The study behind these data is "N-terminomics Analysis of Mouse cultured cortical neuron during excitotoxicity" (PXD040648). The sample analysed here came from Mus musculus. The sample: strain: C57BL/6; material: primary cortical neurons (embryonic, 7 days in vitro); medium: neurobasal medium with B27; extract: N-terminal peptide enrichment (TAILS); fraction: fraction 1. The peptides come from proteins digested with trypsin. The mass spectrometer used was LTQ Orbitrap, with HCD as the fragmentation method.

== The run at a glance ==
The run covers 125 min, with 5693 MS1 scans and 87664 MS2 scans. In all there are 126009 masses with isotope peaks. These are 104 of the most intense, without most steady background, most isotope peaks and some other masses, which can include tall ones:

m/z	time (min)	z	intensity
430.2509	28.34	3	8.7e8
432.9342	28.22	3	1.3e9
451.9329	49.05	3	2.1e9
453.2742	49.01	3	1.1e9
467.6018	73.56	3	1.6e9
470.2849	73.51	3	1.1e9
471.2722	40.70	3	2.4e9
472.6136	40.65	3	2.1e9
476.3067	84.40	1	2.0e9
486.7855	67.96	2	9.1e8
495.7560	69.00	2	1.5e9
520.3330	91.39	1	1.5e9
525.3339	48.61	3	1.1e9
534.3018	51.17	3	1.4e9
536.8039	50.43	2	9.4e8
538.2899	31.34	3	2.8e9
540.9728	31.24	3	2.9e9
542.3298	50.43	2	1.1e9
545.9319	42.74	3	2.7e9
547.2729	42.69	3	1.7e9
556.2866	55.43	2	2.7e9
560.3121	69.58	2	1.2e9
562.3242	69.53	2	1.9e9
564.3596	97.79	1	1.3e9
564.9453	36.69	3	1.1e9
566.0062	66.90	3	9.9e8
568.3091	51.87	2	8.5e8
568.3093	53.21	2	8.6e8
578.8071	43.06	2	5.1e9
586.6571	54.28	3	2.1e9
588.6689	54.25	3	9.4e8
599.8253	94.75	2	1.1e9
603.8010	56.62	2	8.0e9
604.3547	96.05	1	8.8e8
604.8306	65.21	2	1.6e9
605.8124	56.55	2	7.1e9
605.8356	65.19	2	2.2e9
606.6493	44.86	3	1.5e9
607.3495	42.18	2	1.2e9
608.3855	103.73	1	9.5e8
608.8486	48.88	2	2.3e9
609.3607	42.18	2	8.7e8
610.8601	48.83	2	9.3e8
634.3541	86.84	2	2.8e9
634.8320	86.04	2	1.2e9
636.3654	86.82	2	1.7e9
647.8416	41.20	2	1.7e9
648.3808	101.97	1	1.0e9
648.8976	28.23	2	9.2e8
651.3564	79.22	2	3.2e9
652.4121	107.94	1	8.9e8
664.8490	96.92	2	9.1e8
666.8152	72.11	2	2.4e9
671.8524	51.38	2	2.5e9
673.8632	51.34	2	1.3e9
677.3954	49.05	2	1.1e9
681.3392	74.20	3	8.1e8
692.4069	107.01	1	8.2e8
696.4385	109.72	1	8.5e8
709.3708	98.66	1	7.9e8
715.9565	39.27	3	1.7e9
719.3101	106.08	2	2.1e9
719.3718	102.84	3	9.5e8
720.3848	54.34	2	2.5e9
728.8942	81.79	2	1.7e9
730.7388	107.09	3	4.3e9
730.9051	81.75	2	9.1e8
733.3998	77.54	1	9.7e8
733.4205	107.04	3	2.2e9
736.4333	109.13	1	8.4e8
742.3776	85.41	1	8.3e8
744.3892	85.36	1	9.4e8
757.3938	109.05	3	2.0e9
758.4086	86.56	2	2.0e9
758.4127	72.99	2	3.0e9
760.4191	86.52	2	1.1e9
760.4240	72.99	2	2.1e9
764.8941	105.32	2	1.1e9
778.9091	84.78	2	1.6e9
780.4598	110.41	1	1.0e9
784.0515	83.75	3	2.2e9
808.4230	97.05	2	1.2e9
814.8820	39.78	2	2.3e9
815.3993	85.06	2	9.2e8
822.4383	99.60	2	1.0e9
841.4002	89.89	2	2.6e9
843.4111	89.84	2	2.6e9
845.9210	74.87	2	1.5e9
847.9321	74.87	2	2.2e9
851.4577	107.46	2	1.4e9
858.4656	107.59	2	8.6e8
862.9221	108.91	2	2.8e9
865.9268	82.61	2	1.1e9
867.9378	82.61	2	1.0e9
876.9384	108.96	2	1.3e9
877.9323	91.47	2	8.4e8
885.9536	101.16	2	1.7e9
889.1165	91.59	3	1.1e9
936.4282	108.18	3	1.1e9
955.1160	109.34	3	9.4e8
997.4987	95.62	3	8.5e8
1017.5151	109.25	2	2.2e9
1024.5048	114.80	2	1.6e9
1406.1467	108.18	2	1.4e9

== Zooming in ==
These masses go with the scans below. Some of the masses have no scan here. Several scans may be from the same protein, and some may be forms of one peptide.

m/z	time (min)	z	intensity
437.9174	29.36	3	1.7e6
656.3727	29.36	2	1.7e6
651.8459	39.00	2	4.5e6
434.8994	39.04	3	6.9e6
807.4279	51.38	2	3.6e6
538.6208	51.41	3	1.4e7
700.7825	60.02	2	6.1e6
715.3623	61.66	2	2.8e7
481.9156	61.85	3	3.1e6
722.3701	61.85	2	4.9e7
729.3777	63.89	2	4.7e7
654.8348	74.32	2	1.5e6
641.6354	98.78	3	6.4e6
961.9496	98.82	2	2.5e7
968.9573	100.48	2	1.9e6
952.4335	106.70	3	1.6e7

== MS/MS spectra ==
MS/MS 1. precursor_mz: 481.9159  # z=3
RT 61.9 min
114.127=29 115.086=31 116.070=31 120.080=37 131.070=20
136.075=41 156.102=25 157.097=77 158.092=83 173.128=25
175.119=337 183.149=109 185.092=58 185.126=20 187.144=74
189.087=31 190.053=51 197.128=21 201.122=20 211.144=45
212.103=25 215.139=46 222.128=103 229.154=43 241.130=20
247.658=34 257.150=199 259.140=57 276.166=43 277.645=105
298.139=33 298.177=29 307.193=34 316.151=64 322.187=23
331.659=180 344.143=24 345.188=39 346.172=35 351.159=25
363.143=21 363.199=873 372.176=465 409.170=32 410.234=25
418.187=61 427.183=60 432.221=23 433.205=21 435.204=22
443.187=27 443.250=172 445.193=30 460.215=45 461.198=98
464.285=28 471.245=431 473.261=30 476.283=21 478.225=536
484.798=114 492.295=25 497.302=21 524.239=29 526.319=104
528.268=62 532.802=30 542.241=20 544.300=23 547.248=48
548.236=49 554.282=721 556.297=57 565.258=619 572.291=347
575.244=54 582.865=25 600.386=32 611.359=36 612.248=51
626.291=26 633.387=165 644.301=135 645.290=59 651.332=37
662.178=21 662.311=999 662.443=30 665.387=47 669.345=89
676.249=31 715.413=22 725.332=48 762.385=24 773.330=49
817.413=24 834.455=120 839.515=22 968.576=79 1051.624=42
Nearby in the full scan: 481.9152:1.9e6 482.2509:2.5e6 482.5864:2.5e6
Top hit: IE(me)DVTPIPSDSTR
Estimated confidence: 85%
Runners-up: nothing close
Ions assigned:
157.097,internal PS-CO
158.092,y1-NH3
173.128,internal VT-CO
175.119,y1
183.149,internal PI-CO
185.092,internal PS
189.087,internal ST
201.122,internal VT
211.144,internal PI
229.154,a2
257.150,b2
259.140,y2-NH3
276.166,y2
298.139,internal DVT-H2O
298.177,internal VTP
316.151,internal DVT
331.659,y6++
345.188,y3-H2O
346.172,y3-NH3
363.199,y3
372.176,b3
443.250,a4
460.215,y4-H2O
461.198,y4-NH3
471.245,b4
478.225,y4
528.268,y10-NH3++
544.300,a5
547.248,y5-H2O
548.236,y5-NH3
554.282,b5-H2O
565.258,y5
572.291,b5
644.301,y6-H2O
645.290,y6-NH3
651.332,b6-H2O
662.311,y6
669.345,b6

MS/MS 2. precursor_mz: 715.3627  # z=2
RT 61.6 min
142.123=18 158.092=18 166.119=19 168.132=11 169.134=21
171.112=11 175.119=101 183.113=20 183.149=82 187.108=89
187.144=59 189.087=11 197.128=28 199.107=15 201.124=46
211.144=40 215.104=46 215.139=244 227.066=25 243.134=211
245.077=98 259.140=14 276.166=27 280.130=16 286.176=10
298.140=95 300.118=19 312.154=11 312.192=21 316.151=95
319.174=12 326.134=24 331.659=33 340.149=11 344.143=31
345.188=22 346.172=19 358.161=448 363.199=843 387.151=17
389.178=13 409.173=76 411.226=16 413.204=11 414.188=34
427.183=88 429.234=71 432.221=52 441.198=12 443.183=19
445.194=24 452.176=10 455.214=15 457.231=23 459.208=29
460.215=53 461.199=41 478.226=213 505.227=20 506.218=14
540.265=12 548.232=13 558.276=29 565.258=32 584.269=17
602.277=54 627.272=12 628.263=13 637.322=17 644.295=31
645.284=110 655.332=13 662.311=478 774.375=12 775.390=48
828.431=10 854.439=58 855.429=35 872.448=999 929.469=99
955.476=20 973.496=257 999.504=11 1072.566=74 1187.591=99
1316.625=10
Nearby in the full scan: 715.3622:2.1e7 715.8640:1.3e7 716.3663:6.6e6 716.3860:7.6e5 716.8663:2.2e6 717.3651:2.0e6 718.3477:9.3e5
Against scan 1, the neutral mass is about 14.02 Da lighter. The peaks in common include that scan's y1, y2, y3, y4, y5, y6 and y6++. Moved by the same mass: scan 1's b2 to 243.134, b3 to 358.161, b4 to 457.231, b5 to 558.276, b6 to 655.332.
Top hit: IEDVTPIPSDSTR
Estimated confidence: 99%
Runners-up: nothing close
Ions assigned:
158.092,y1-NH3
171.112,internal TP-CO
175.119,y1
183.113,internal VT-H2O
183.149,internal PI-CO
187.108,internal DV-CO
189.087,internal ST
199.107,internal TP
201.124,internal VT
211.144,internal PI
215.104,internal DV
215.139,a2
227.066,internal ED-H2O
243.134,b2
245.077,internal ED
259.140,y2-NH3
276.166,y2
298.140,internal DVT-H2O
300.118,internal PSD
312.192,internal TPI
316.151,internal DVT
326.134,internal EDV-H2O
331.659,y6++
340.149,b3-H2O
344.143,internal EDV
345.188,y3-H2O
346.172,y3-NH3
358.161,b3
363.199,y3
387.151,internal PSDS
413.204,internal DVTP
429.234,a4
445.194,internal EDVT
457.231,b4
460.215,y4-H2O
461.199,y4-NH3
478.226,y4
540.265,b5-H2O
548.232,y5-NH3
558.276,b5
565.258,y5
637.322,b6-H2O
644.295,y6-H2O
645.284,y6-NH3
655.332,b6
662.311,y6
775.390,y7
854.439,y8-H2O
855.429,y8-NH3
872.448,y8
955.476,y9-H2O
973.496,y9
1072.566,y10
1187.591,y11
1316.625,y12

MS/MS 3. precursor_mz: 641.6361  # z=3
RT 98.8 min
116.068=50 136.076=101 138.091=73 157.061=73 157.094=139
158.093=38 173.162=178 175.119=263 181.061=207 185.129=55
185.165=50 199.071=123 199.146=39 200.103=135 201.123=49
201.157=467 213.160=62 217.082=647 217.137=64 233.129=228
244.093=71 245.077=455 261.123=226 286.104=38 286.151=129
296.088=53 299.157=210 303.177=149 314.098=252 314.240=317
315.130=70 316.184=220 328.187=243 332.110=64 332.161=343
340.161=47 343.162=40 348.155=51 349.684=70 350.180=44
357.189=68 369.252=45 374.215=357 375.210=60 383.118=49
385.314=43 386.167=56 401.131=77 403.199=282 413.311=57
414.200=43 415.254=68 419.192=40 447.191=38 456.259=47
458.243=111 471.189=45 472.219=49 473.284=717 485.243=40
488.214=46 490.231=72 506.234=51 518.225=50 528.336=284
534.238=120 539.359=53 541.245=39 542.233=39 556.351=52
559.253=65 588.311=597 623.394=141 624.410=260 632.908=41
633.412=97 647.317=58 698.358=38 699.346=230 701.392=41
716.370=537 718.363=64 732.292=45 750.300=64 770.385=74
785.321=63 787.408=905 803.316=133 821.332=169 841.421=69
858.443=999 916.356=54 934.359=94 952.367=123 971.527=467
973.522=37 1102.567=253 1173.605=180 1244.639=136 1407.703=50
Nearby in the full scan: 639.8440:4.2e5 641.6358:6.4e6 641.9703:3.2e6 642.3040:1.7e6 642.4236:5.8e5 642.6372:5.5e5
Top hit: DESSPYAAMLAAQDVAQR
Estimated confidence: 99%
Runners-up: nothing close
Ions assigned:
136.076,imm Y
158.093,y1-NH3
175.119,y1
185.129,internal LA
200.103,internal AQ
217.082,a2
233.129,internal PY-CO
244.093,internal QD
245.077,b2
261.123,internal PY
286.151,y2-NH3
303.177,y2
314.098,b3-H2O
315.130,internal AQD
332.110,b3
332.161,internal PYA
343.162,internal QDV
348.155,internal SPY
349.684,y6-H2O++
357.189,y3-NH3
374.215,y3
386.167,internal AAQD
401.131,b4-H2O
403.199,internal PYAA
414.200,internal AQDV
419.192,internal SPYA
456.259,y4-NH3
473.284,y4
534.238,internal PYAAM
588.311,y5
698.358,y6-H2O
699.346,y6-NH3
716.370,y6
750.300,b7
770.385,y7-NH3
787.408,y7
803.316,b8-H2O
821.332,b8
841.421,y8-NH3
858.443,y8
934.359,b9-H2O
952.367,b9
971.527,y9
1102.567,y10
1173.605,y11
1244.639,y12
1407.703,y13

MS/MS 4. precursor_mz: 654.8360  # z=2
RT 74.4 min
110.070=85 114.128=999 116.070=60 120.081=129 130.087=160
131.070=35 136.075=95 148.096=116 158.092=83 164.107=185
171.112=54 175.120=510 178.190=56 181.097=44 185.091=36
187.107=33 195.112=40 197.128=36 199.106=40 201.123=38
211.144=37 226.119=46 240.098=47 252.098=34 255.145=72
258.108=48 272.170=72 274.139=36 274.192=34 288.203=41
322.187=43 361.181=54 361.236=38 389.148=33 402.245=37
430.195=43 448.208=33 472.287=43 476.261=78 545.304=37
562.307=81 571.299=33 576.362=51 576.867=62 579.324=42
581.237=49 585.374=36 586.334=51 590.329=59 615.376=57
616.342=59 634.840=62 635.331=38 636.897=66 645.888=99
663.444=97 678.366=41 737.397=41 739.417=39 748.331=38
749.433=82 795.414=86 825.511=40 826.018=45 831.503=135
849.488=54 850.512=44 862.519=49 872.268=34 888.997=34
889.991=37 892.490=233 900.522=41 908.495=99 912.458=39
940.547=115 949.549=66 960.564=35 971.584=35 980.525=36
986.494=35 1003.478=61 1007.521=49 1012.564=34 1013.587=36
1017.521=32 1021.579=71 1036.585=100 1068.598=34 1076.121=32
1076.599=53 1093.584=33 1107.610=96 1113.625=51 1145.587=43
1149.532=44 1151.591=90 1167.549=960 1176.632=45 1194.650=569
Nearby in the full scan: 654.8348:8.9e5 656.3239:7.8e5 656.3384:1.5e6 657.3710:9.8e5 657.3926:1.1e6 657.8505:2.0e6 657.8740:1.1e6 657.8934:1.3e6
Top hit: (me2)-LC(cam)DLTFEQVR
Estimated confidence: 90%
Runners-up: nothing close
Ions assigned:
114.128,a1
120.081,imm F
158.092,y1-NH3
175.120,y1
274.192,y2
389.148,internal C(cam)DL
402.245,y3
678.366,y5
892.490,y7
1007.521,y8
1149.532,y9-H2O
1167.549,y9

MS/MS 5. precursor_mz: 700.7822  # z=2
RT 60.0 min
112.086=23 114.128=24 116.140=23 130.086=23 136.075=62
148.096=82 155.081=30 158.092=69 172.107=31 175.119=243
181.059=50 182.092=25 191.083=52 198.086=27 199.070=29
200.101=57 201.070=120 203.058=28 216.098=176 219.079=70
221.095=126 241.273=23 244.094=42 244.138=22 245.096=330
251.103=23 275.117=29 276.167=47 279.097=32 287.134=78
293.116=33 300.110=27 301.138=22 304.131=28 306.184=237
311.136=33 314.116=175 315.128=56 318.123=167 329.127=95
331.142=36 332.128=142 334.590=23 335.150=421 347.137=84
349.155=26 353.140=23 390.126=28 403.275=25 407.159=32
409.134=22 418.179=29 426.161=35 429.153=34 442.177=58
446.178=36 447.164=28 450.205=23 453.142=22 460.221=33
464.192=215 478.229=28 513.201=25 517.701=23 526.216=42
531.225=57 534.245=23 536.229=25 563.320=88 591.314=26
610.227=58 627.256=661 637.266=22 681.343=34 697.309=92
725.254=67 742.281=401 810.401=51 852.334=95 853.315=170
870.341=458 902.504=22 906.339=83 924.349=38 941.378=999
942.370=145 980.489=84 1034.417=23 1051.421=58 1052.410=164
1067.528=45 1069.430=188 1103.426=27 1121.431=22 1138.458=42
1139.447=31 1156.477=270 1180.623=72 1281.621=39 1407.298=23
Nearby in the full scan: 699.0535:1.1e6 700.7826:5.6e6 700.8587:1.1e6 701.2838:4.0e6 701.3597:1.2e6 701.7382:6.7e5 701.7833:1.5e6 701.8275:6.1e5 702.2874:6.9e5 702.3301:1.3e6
Top hit: (ac)-AMSQAQDYEC(cam)R
Estimated confidence: 99%
Runners-up: nothing close
Ions assigned:
112.086,imm R-NH3
136.075,imm Y
158.092,y1-NH3
172.107,internal QA-CO
175.119,y1
191.083,internal MS-CO
198.086,internal SQ-H2O
200.101,internal QA
201.070,internal MS-H2O
216.098,internal SQ
219.079,internal MS
244.094,internal QD
245.096,b2
251.103,internal DY-CO
279.097,internal DY
287.134,internal SQA
293.116,internal YE
304.131,a3
314.116,b3-H2O
315.128,internal AQD
318.123,y2-NH3
329.127,internal MSQ-H2O
332.128,b3
335.150,y2
347.137,internal MSQ
407.159,internal QDY
418.179,internal MSQA
442.177,b4-H2O
446.178,y3-H2O
447.164,y3-NH3
453.142,internal YEC(cam)
464.192,y3
526.216,y8-H2O++
531.225,b5
610.227,y4-NH3
627.256,y4
725.254,y5-NH3
742.281,y5
852.334,y6-H2O
853.315,y6-NH3
870.341,y6
924.349,y7-NH3
941.378,y7
1051.421,y8-H2O
1052.410,y8-NH3
1069.430,y8
1138.458,y9-H2O
1139.447,y9-NH3
1156.477,y9

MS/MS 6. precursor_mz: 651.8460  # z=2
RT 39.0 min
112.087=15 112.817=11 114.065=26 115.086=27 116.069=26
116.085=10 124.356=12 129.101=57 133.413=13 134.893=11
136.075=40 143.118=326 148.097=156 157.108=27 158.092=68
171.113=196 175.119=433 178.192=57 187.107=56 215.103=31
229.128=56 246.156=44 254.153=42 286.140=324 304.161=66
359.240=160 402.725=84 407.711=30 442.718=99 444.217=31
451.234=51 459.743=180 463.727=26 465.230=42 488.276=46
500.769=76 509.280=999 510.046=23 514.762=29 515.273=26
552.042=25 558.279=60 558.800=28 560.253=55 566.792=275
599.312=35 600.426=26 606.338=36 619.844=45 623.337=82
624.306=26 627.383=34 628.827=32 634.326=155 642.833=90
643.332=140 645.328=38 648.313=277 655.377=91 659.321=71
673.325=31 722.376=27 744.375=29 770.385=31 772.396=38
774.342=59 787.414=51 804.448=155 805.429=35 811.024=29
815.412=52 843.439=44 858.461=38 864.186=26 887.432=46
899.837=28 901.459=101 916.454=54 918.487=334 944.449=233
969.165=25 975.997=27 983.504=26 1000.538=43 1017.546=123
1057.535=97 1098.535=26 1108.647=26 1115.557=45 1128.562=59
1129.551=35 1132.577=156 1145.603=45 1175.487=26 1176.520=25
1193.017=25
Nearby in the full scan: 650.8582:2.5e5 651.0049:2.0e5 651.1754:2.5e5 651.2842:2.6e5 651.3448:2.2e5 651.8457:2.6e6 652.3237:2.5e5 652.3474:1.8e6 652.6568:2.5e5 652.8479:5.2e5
Top hit: GLDVNK(me2)C(cam)EIAR
Estimated confidence: 90%
Runners-up: nothing close
Ions assigned:
112.087,imm R-NH3
143.118,a2
157.108,y1-H2O
158.092,y1-NH3
171.113,b2
175.119,y1
187.107,internal DV-CO
215.103,internal DV
229.128,y2-NH3
246.156,y2
286.140,b3
359.240,y3
402.725,y6++
451.234,y7-NH3++
459.743,y7++
463.727,b8-H2O++
500.769,y8-NH3++
509.280,y8++
558.279,y9-NH3++
560.253,internal NK(me2)C(cam)E
566.792,y9++
623.337,y10++
627.383,a6
642.833,p-H2O++
643.332,p-NH3++
648.313,y5
655.377,b6
787.414,y6-NH3
804.448,y6
815.412,b7
901.459,y7-NH3
916.454,a8
918.487,y7
944.449,b8
1017.546,y8
1057.535,b9
1115.557,y9-NH3
1128.562,b10
1132.577,y9

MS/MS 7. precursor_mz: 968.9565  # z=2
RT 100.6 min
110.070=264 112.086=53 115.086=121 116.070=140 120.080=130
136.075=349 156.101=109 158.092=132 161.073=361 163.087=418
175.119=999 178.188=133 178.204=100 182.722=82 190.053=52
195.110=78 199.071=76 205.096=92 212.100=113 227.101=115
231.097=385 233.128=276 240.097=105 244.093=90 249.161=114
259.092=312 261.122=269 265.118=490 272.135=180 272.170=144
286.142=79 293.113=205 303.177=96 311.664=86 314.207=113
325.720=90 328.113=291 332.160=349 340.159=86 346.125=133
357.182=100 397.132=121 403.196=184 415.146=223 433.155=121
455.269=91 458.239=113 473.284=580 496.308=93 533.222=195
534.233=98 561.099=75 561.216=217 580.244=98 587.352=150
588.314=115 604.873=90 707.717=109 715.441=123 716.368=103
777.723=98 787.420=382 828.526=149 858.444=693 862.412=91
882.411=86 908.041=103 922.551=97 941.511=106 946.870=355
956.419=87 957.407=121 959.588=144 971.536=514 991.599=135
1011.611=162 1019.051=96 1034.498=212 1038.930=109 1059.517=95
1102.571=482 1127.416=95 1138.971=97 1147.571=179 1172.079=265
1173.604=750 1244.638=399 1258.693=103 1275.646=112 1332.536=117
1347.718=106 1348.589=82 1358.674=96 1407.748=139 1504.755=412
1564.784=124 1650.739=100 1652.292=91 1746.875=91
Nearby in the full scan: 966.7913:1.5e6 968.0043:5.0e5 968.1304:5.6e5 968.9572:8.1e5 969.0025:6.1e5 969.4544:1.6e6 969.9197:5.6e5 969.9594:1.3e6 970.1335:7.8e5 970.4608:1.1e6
Top hit: unknown

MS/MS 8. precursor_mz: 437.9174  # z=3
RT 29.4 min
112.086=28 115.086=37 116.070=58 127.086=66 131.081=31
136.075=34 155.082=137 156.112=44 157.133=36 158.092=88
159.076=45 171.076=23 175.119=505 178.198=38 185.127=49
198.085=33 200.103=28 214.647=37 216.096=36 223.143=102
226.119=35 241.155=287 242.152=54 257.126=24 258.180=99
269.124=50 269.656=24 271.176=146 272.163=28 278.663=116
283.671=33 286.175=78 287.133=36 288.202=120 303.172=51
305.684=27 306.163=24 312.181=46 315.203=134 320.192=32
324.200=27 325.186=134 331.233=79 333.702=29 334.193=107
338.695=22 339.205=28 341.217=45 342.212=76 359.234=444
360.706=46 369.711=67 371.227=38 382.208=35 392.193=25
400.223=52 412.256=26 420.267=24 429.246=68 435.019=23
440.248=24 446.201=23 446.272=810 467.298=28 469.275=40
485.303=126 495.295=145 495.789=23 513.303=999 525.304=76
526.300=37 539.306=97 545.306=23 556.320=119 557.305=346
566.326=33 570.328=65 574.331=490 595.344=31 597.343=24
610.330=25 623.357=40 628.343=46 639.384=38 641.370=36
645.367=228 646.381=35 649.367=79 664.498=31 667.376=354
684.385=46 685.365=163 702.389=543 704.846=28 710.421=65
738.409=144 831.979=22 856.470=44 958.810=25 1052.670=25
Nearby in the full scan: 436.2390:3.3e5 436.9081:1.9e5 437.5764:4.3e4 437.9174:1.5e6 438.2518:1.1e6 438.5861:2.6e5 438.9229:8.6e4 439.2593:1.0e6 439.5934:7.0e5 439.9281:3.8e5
Top hit: TK(me2)TPGPGAQSALR
Estimated confidence: 85%
Runners-up: nothing close
Ions assigned:
112.086,imm R-NH3
127.086,internal PG-CO
131.081,internal SA-CO
155.082,internal PG
157.133,internal AL-CO
158.092,y1-NH3
159.076,internal SA
175.119,y1
185.127,internal AL
198.085,internal QS-H2O
200.103,internal AQ
216.096,internal QS
226.119,internal PGA
241.155,b2-NH3
257.126,internal GAQ
258.180,b2
269.124,internal AQS-H2O
271.176,y2-NH3
272.163,internal SAL
278.663,y5-H2O++
287.133,internal AQS
288.202,y2
305.684,b6++
325.186,b7-H2O++
331.233,a3
334.193,b7++
341.217,b3-H2O
342.212,y3-NH3
359.234,b3
360.706,b8-H2O++
369.711,b8++
400.223,y8++
412.256,internal K(me2)TPG
429.246,y4-NH3
446.272,y4
495.295,b5-H2O
513.303,b5
556.320,y5-H2O
557.305,y5-NH3
574.331,y5
597.343,y12-NH3++
628.343,y6-NH3
639.384,a7
645.367,y6
649.367,b7-H2O
667.376,b7
684.385,y7-H2O
685.365,y7-NH3
702.389,y7
710.421,a8
738.409,b8
856.470,y9

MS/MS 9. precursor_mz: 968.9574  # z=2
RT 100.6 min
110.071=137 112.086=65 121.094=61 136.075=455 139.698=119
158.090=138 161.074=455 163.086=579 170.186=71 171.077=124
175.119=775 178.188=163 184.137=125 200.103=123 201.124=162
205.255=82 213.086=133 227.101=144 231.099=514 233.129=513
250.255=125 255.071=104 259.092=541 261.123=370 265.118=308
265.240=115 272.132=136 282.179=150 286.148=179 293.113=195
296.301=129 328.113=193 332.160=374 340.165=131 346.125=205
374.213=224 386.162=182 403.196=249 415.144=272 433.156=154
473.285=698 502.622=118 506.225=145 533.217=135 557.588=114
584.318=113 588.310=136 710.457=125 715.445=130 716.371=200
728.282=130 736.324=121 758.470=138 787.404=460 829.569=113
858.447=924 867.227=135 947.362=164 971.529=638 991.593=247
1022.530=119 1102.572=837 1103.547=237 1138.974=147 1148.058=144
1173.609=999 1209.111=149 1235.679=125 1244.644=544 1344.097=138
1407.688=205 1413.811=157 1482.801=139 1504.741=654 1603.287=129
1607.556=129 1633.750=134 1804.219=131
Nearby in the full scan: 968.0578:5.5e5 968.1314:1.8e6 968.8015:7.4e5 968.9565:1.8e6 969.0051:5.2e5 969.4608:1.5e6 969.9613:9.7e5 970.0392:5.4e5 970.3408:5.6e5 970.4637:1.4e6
Top hit: no peptide assigned

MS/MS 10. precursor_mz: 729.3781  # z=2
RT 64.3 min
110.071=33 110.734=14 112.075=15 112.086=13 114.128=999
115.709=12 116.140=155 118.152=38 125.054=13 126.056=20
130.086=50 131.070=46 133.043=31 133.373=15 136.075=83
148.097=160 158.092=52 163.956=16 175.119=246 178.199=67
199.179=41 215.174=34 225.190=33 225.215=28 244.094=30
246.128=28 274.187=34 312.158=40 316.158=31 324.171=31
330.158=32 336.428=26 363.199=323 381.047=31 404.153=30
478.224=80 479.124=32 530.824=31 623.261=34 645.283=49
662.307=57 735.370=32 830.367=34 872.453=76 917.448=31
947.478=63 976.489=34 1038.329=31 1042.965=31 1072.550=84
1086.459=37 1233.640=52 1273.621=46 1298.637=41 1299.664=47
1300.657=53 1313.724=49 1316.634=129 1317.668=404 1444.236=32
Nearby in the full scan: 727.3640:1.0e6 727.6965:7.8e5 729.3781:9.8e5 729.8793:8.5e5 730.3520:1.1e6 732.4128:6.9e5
Against scan 2, this peptide measures about 28.03 Da heavier. Recurring here: scan 2's y1, y3, y4, y6, y8, y10 and y12.
Top hit: (me2)-IEDVTPIPSDSTR
Estimated confidence: 90%
Runners-up: nothing close
Ions assigned:
112.086,imm R-NH3
114.128,a1
158.092,y1-NH3
175.119,y1
363.199,y3
478.224,y4
645.283,y6-NH3
662.307,y6
872.453,y8
1072.550,y10
1298.637,y12-H2O
1316.634,y12

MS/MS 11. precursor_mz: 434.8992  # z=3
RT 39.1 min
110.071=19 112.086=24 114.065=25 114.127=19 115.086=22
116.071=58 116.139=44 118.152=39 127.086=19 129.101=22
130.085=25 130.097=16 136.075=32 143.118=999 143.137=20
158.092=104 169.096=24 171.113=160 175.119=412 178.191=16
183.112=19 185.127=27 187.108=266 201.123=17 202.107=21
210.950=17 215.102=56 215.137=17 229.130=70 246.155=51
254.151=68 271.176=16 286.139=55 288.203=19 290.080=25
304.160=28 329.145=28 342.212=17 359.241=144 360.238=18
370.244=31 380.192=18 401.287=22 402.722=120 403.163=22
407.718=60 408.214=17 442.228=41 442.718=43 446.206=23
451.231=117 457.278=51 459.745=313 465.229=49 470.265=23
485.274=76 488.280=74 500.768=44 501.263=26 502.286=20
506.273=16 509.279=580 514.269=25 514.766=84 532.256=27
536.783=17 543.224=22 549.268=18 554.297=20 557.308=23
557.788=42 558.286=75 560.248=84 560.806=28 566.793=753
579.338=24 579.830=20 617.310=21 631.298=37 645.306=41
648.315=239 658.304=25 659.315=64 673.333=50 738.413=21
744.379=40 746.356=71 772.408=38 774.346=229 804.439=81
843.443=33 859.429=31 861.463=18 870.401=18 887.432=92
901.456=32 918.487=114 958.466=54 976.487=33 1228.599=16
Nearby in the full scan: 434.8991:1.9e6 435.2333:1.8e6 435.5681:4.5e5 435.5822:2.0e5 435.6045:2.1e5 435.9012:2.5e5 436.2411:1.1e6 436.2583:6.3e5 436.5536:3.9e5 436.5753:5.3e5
Same neutral mass as scan 6, in a different charge state and at about the same time. Shared peaks include scan 6's y3, y5, y6, y6++, y7, y7++, y8++ and y9++.
Top hit: GLDVNK(me2)C(cam)EIAR
Estimated confidence: 90%
Runners-up: nothing close
Ions assigned:
112.086,imm R-NH3
143.118,a2
158.092,y1-NH3
171.113,b2
175.119,y1
185.127,internal IA
187.108,internal DV-CO
215.102,internal DV
229.130,y2-NH3
246.155,y2
271.176,internal NK(me2)
286.139,b3
290.080,internal C(cam)E
329.145,internal DVN
342.212,y3-NH3
359.241,y3
370.244,internal VNK(me2)
402.722,y6++
403.163,internal C(cam)EI
442.228,internal LDVN
446.206,internal K(me2)C(cam)E
451.231,y7-NH3++
459.745,y7++
485.274,internal DVNK(me2)
488.280,y4
500.768,y8-NH3++
509.279,y8++
557.788,y9-H2O++
560.248,internal NK(me2)C(cam)E
566.793,y9++
648.315,y5
804.439,y6
901.456,y7-NH3
918.487,y7

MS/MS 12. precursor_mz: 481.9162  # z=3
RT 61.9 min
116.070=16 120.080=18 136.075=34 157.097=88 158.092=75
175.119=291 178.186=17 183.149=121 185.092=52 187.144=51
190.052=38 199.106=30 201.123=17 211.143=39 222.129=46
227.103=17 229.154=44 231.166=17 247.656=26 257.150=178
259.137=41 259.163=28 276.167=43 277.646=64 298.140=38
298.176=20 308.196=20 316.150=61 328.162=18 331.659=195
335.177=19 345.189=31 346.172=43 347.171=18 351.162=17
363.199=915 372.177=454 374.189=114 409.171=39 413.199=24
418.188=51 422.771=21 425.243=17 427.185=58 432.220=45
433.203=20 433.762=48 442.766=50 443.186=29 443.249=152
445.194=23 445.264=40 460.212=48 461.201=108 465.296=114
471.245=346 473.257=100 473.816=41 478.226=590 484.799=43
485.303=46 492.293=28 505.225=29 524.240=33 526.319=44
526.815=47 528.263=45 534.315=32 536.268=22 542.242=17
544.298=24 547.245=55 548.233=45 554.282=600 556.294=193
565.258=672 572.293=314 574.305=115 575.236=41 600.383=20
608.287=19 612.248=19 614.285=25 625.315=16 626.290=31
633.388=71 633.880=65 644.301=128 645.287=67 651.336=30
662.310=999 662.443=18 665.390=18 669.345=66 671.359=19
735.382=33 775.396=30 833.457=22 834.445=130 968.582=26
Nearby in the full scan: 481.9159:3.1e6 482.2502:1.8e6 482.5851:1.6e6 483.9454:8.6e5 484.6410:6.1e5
The same precursor as scan 1 and at about the same time. The peaks in common include scan 1's b6, y1, y2, y3, y4, y5, y6 and y6++.
Top hit: IE(me)DVTPIPSDSTR
Estimated confidence: 85%
Runners-up: nothing close
Ions assigned:
157.097,internal PS-CO
158.092,y1-NH3
175.119,y1
183.149,internal PI-CO
185.092,internal PS
199.106,internal TP
201.123,internal VT
211.143,internal PI
229.154,a2
257.150,b2
259.137,y2-NH3
276.167,y2
298.140,internal DVT-H2O
298.176,internal VTP
308.196,internal PIP
316.150,internal DVT
331.659,y6++
345.189,y3-H2O
346.172,y3-NH3
363.199,y3
372.177,b3
443.249,a4
460.212,y4-H2O
461.201,y4-NH3
471.245,b4
478.226,y4
544.298,a5
547.245,y5-H2O
548.233,y5-NH3
554.282,b5-H2O
565.258,y5
572.293,b5
644.301,y6-H2O
645.287,y6-NH3
651.336,b6-H2O
662.310,y6
669.345,b6
775.396,y7

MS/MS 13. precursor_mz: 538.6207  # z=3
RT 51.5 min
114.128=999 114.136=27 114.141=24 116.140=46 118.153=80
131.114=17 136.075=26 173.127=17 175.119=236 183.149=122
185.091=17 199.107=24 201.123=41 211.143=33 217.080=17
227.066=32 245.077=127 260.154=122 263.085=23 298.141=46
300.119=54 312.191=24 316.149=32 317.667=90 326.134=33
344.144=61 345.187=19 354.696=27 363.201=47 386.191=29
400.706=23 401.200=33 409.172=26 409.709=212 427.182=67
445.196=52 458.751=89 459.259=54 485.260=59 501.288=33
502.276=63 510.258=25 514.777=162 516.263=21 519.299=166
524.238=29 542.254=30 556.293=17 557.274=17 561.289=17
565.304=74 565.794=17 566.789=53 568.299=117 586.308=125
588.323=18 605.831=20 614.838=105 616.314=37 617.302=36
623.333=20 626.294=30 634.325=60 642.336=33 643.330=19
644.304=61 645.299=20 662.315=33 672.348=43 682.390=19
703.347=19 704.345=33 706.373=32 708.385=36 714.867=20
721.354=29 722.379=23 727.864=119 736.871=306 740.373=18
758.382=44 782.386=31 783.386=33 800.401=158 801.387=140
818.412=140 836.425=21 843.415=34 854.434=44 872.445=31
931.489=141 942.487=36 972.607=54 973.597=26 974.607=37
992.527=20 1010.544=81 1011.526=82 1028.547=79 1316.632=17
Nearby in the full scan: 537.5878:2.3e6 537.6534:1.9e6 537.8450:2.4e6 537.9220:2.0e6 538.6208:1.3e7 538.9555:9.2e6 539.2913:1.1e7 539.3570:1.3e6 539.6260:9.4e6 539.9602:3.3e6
Compared with scan 10, the neutral mass is about 156.10 Da heavier. Recurring here: scan 10's y1. Moved by the same mass: that scan's y3 to 519.299 (y4 here), y4 to 634.325 (y5 here), y6 to 818.412 (y7 here), y8 to 1028.547 (y9 here).
Top hit: (me2)-IEDVTPIPSDSTRR
Estimated confidence: 90%
Runners-up: nothing close
Ions assigned:
114.128,a1
173.127,internal VT-CO
175.119,y1
183.149,internal PI-CO
185.091,internal PS
199.107,internal TP
201.123,internal VT
211.143,internal PI
217.080,internal ED-CO
227.066,internal ED-H2O
245.077,internal ED
260.154,y4++
298.141,internal DVT-H2O
300.119,internal PSD
312.191,internal TPI
316.149,internal DVT
317.667,y5++
326.134,internal EDV-H2O
344.144,internal EDV
345.187,internal STR
386.191,b3
400.706,y7-H2O++
401.200,y7-NH3++
409.709,y7++
445.196,internal EDVT
485.260,b4
501.288,y4-H2O
502.276,y4-NH3
510.258,internal PIPSD
514.777,y9++
519.299,y4
556.293,y10-H2O++
565.304,y10++
568.299,b5-H2O
586.308,b5
605.831,y11-H2O++
614.838,y11++
616.314,y5-H2O
617.302,y5-NH3
634.325,y5
644.304,internal PSDSTR
672.348,y12++
703.347,y6-H2O
721.354,y6
727.864,y13-H2O++
736.871,y13++
800.401,y7-H2O
801.387,y7-NH3
818.412,y7
931.489,y8
1010.544,y9-H2O
1011.526,y9-NH3
1028.547,y9

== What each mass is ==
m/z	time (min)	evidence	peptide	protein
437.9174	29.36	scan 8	TK(me2)TPGPGAQSALR	Rps14
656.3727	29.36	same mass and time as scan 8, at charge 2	TK(me2)TPGPGAQSALR	Rps14
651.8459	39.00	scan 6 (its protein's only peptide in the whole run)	GLDVNK(me2)C(cam)EIAR	Coro1c (rests on one peptide)
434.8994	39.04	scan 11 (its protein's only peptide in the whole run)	GLDVNK(me2)C(cam)EIAR	Coro1c (rests on one peptide)
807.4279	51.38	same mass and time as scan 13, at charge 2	(me2)-IEDVTPIPSDSTRR	Rps14
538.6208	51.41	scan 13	(me2)-IEDVTPIPSDSTRR	Rps14
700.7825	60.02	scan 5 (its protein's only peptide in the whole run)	(ac)-AMSQAQDYEC(cam)R	Arhgap39 (rests on one peptide)
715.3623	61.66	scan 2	IEDVTPIPSDSTR	Rps14
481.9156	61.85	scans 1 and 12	IE(me)DVTPIPSDSTR	Rps14
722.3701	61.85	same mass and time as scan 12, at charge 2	IE(me)DVTPIPSDSTR	Rps14
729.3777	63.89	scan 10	(me2)-IEDVTPIPSDSTR	Rps14
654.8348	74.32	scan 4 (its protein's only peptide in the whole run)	(me2)-LC(cam)DLTFEQVR	Gde1 (rests on one peptide)
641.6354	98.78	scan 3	DESSPYAAMLAAQDVAQR	Rps14
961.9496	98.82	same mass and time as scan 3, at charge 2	DESSPYAAMLAAQDVAQR	Rps14
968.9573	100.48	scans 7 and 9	unlabelled	-
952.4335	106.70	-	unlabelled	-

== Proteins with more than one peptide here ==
- Scans 1, 2, 3, 8, 10, 12 and 13: 4 peptides of Small ribosomal subunit protein uS11 (Rps14, P62264). These scans cover residues 67-84, 105-117 and 129-142 of its 151 residues.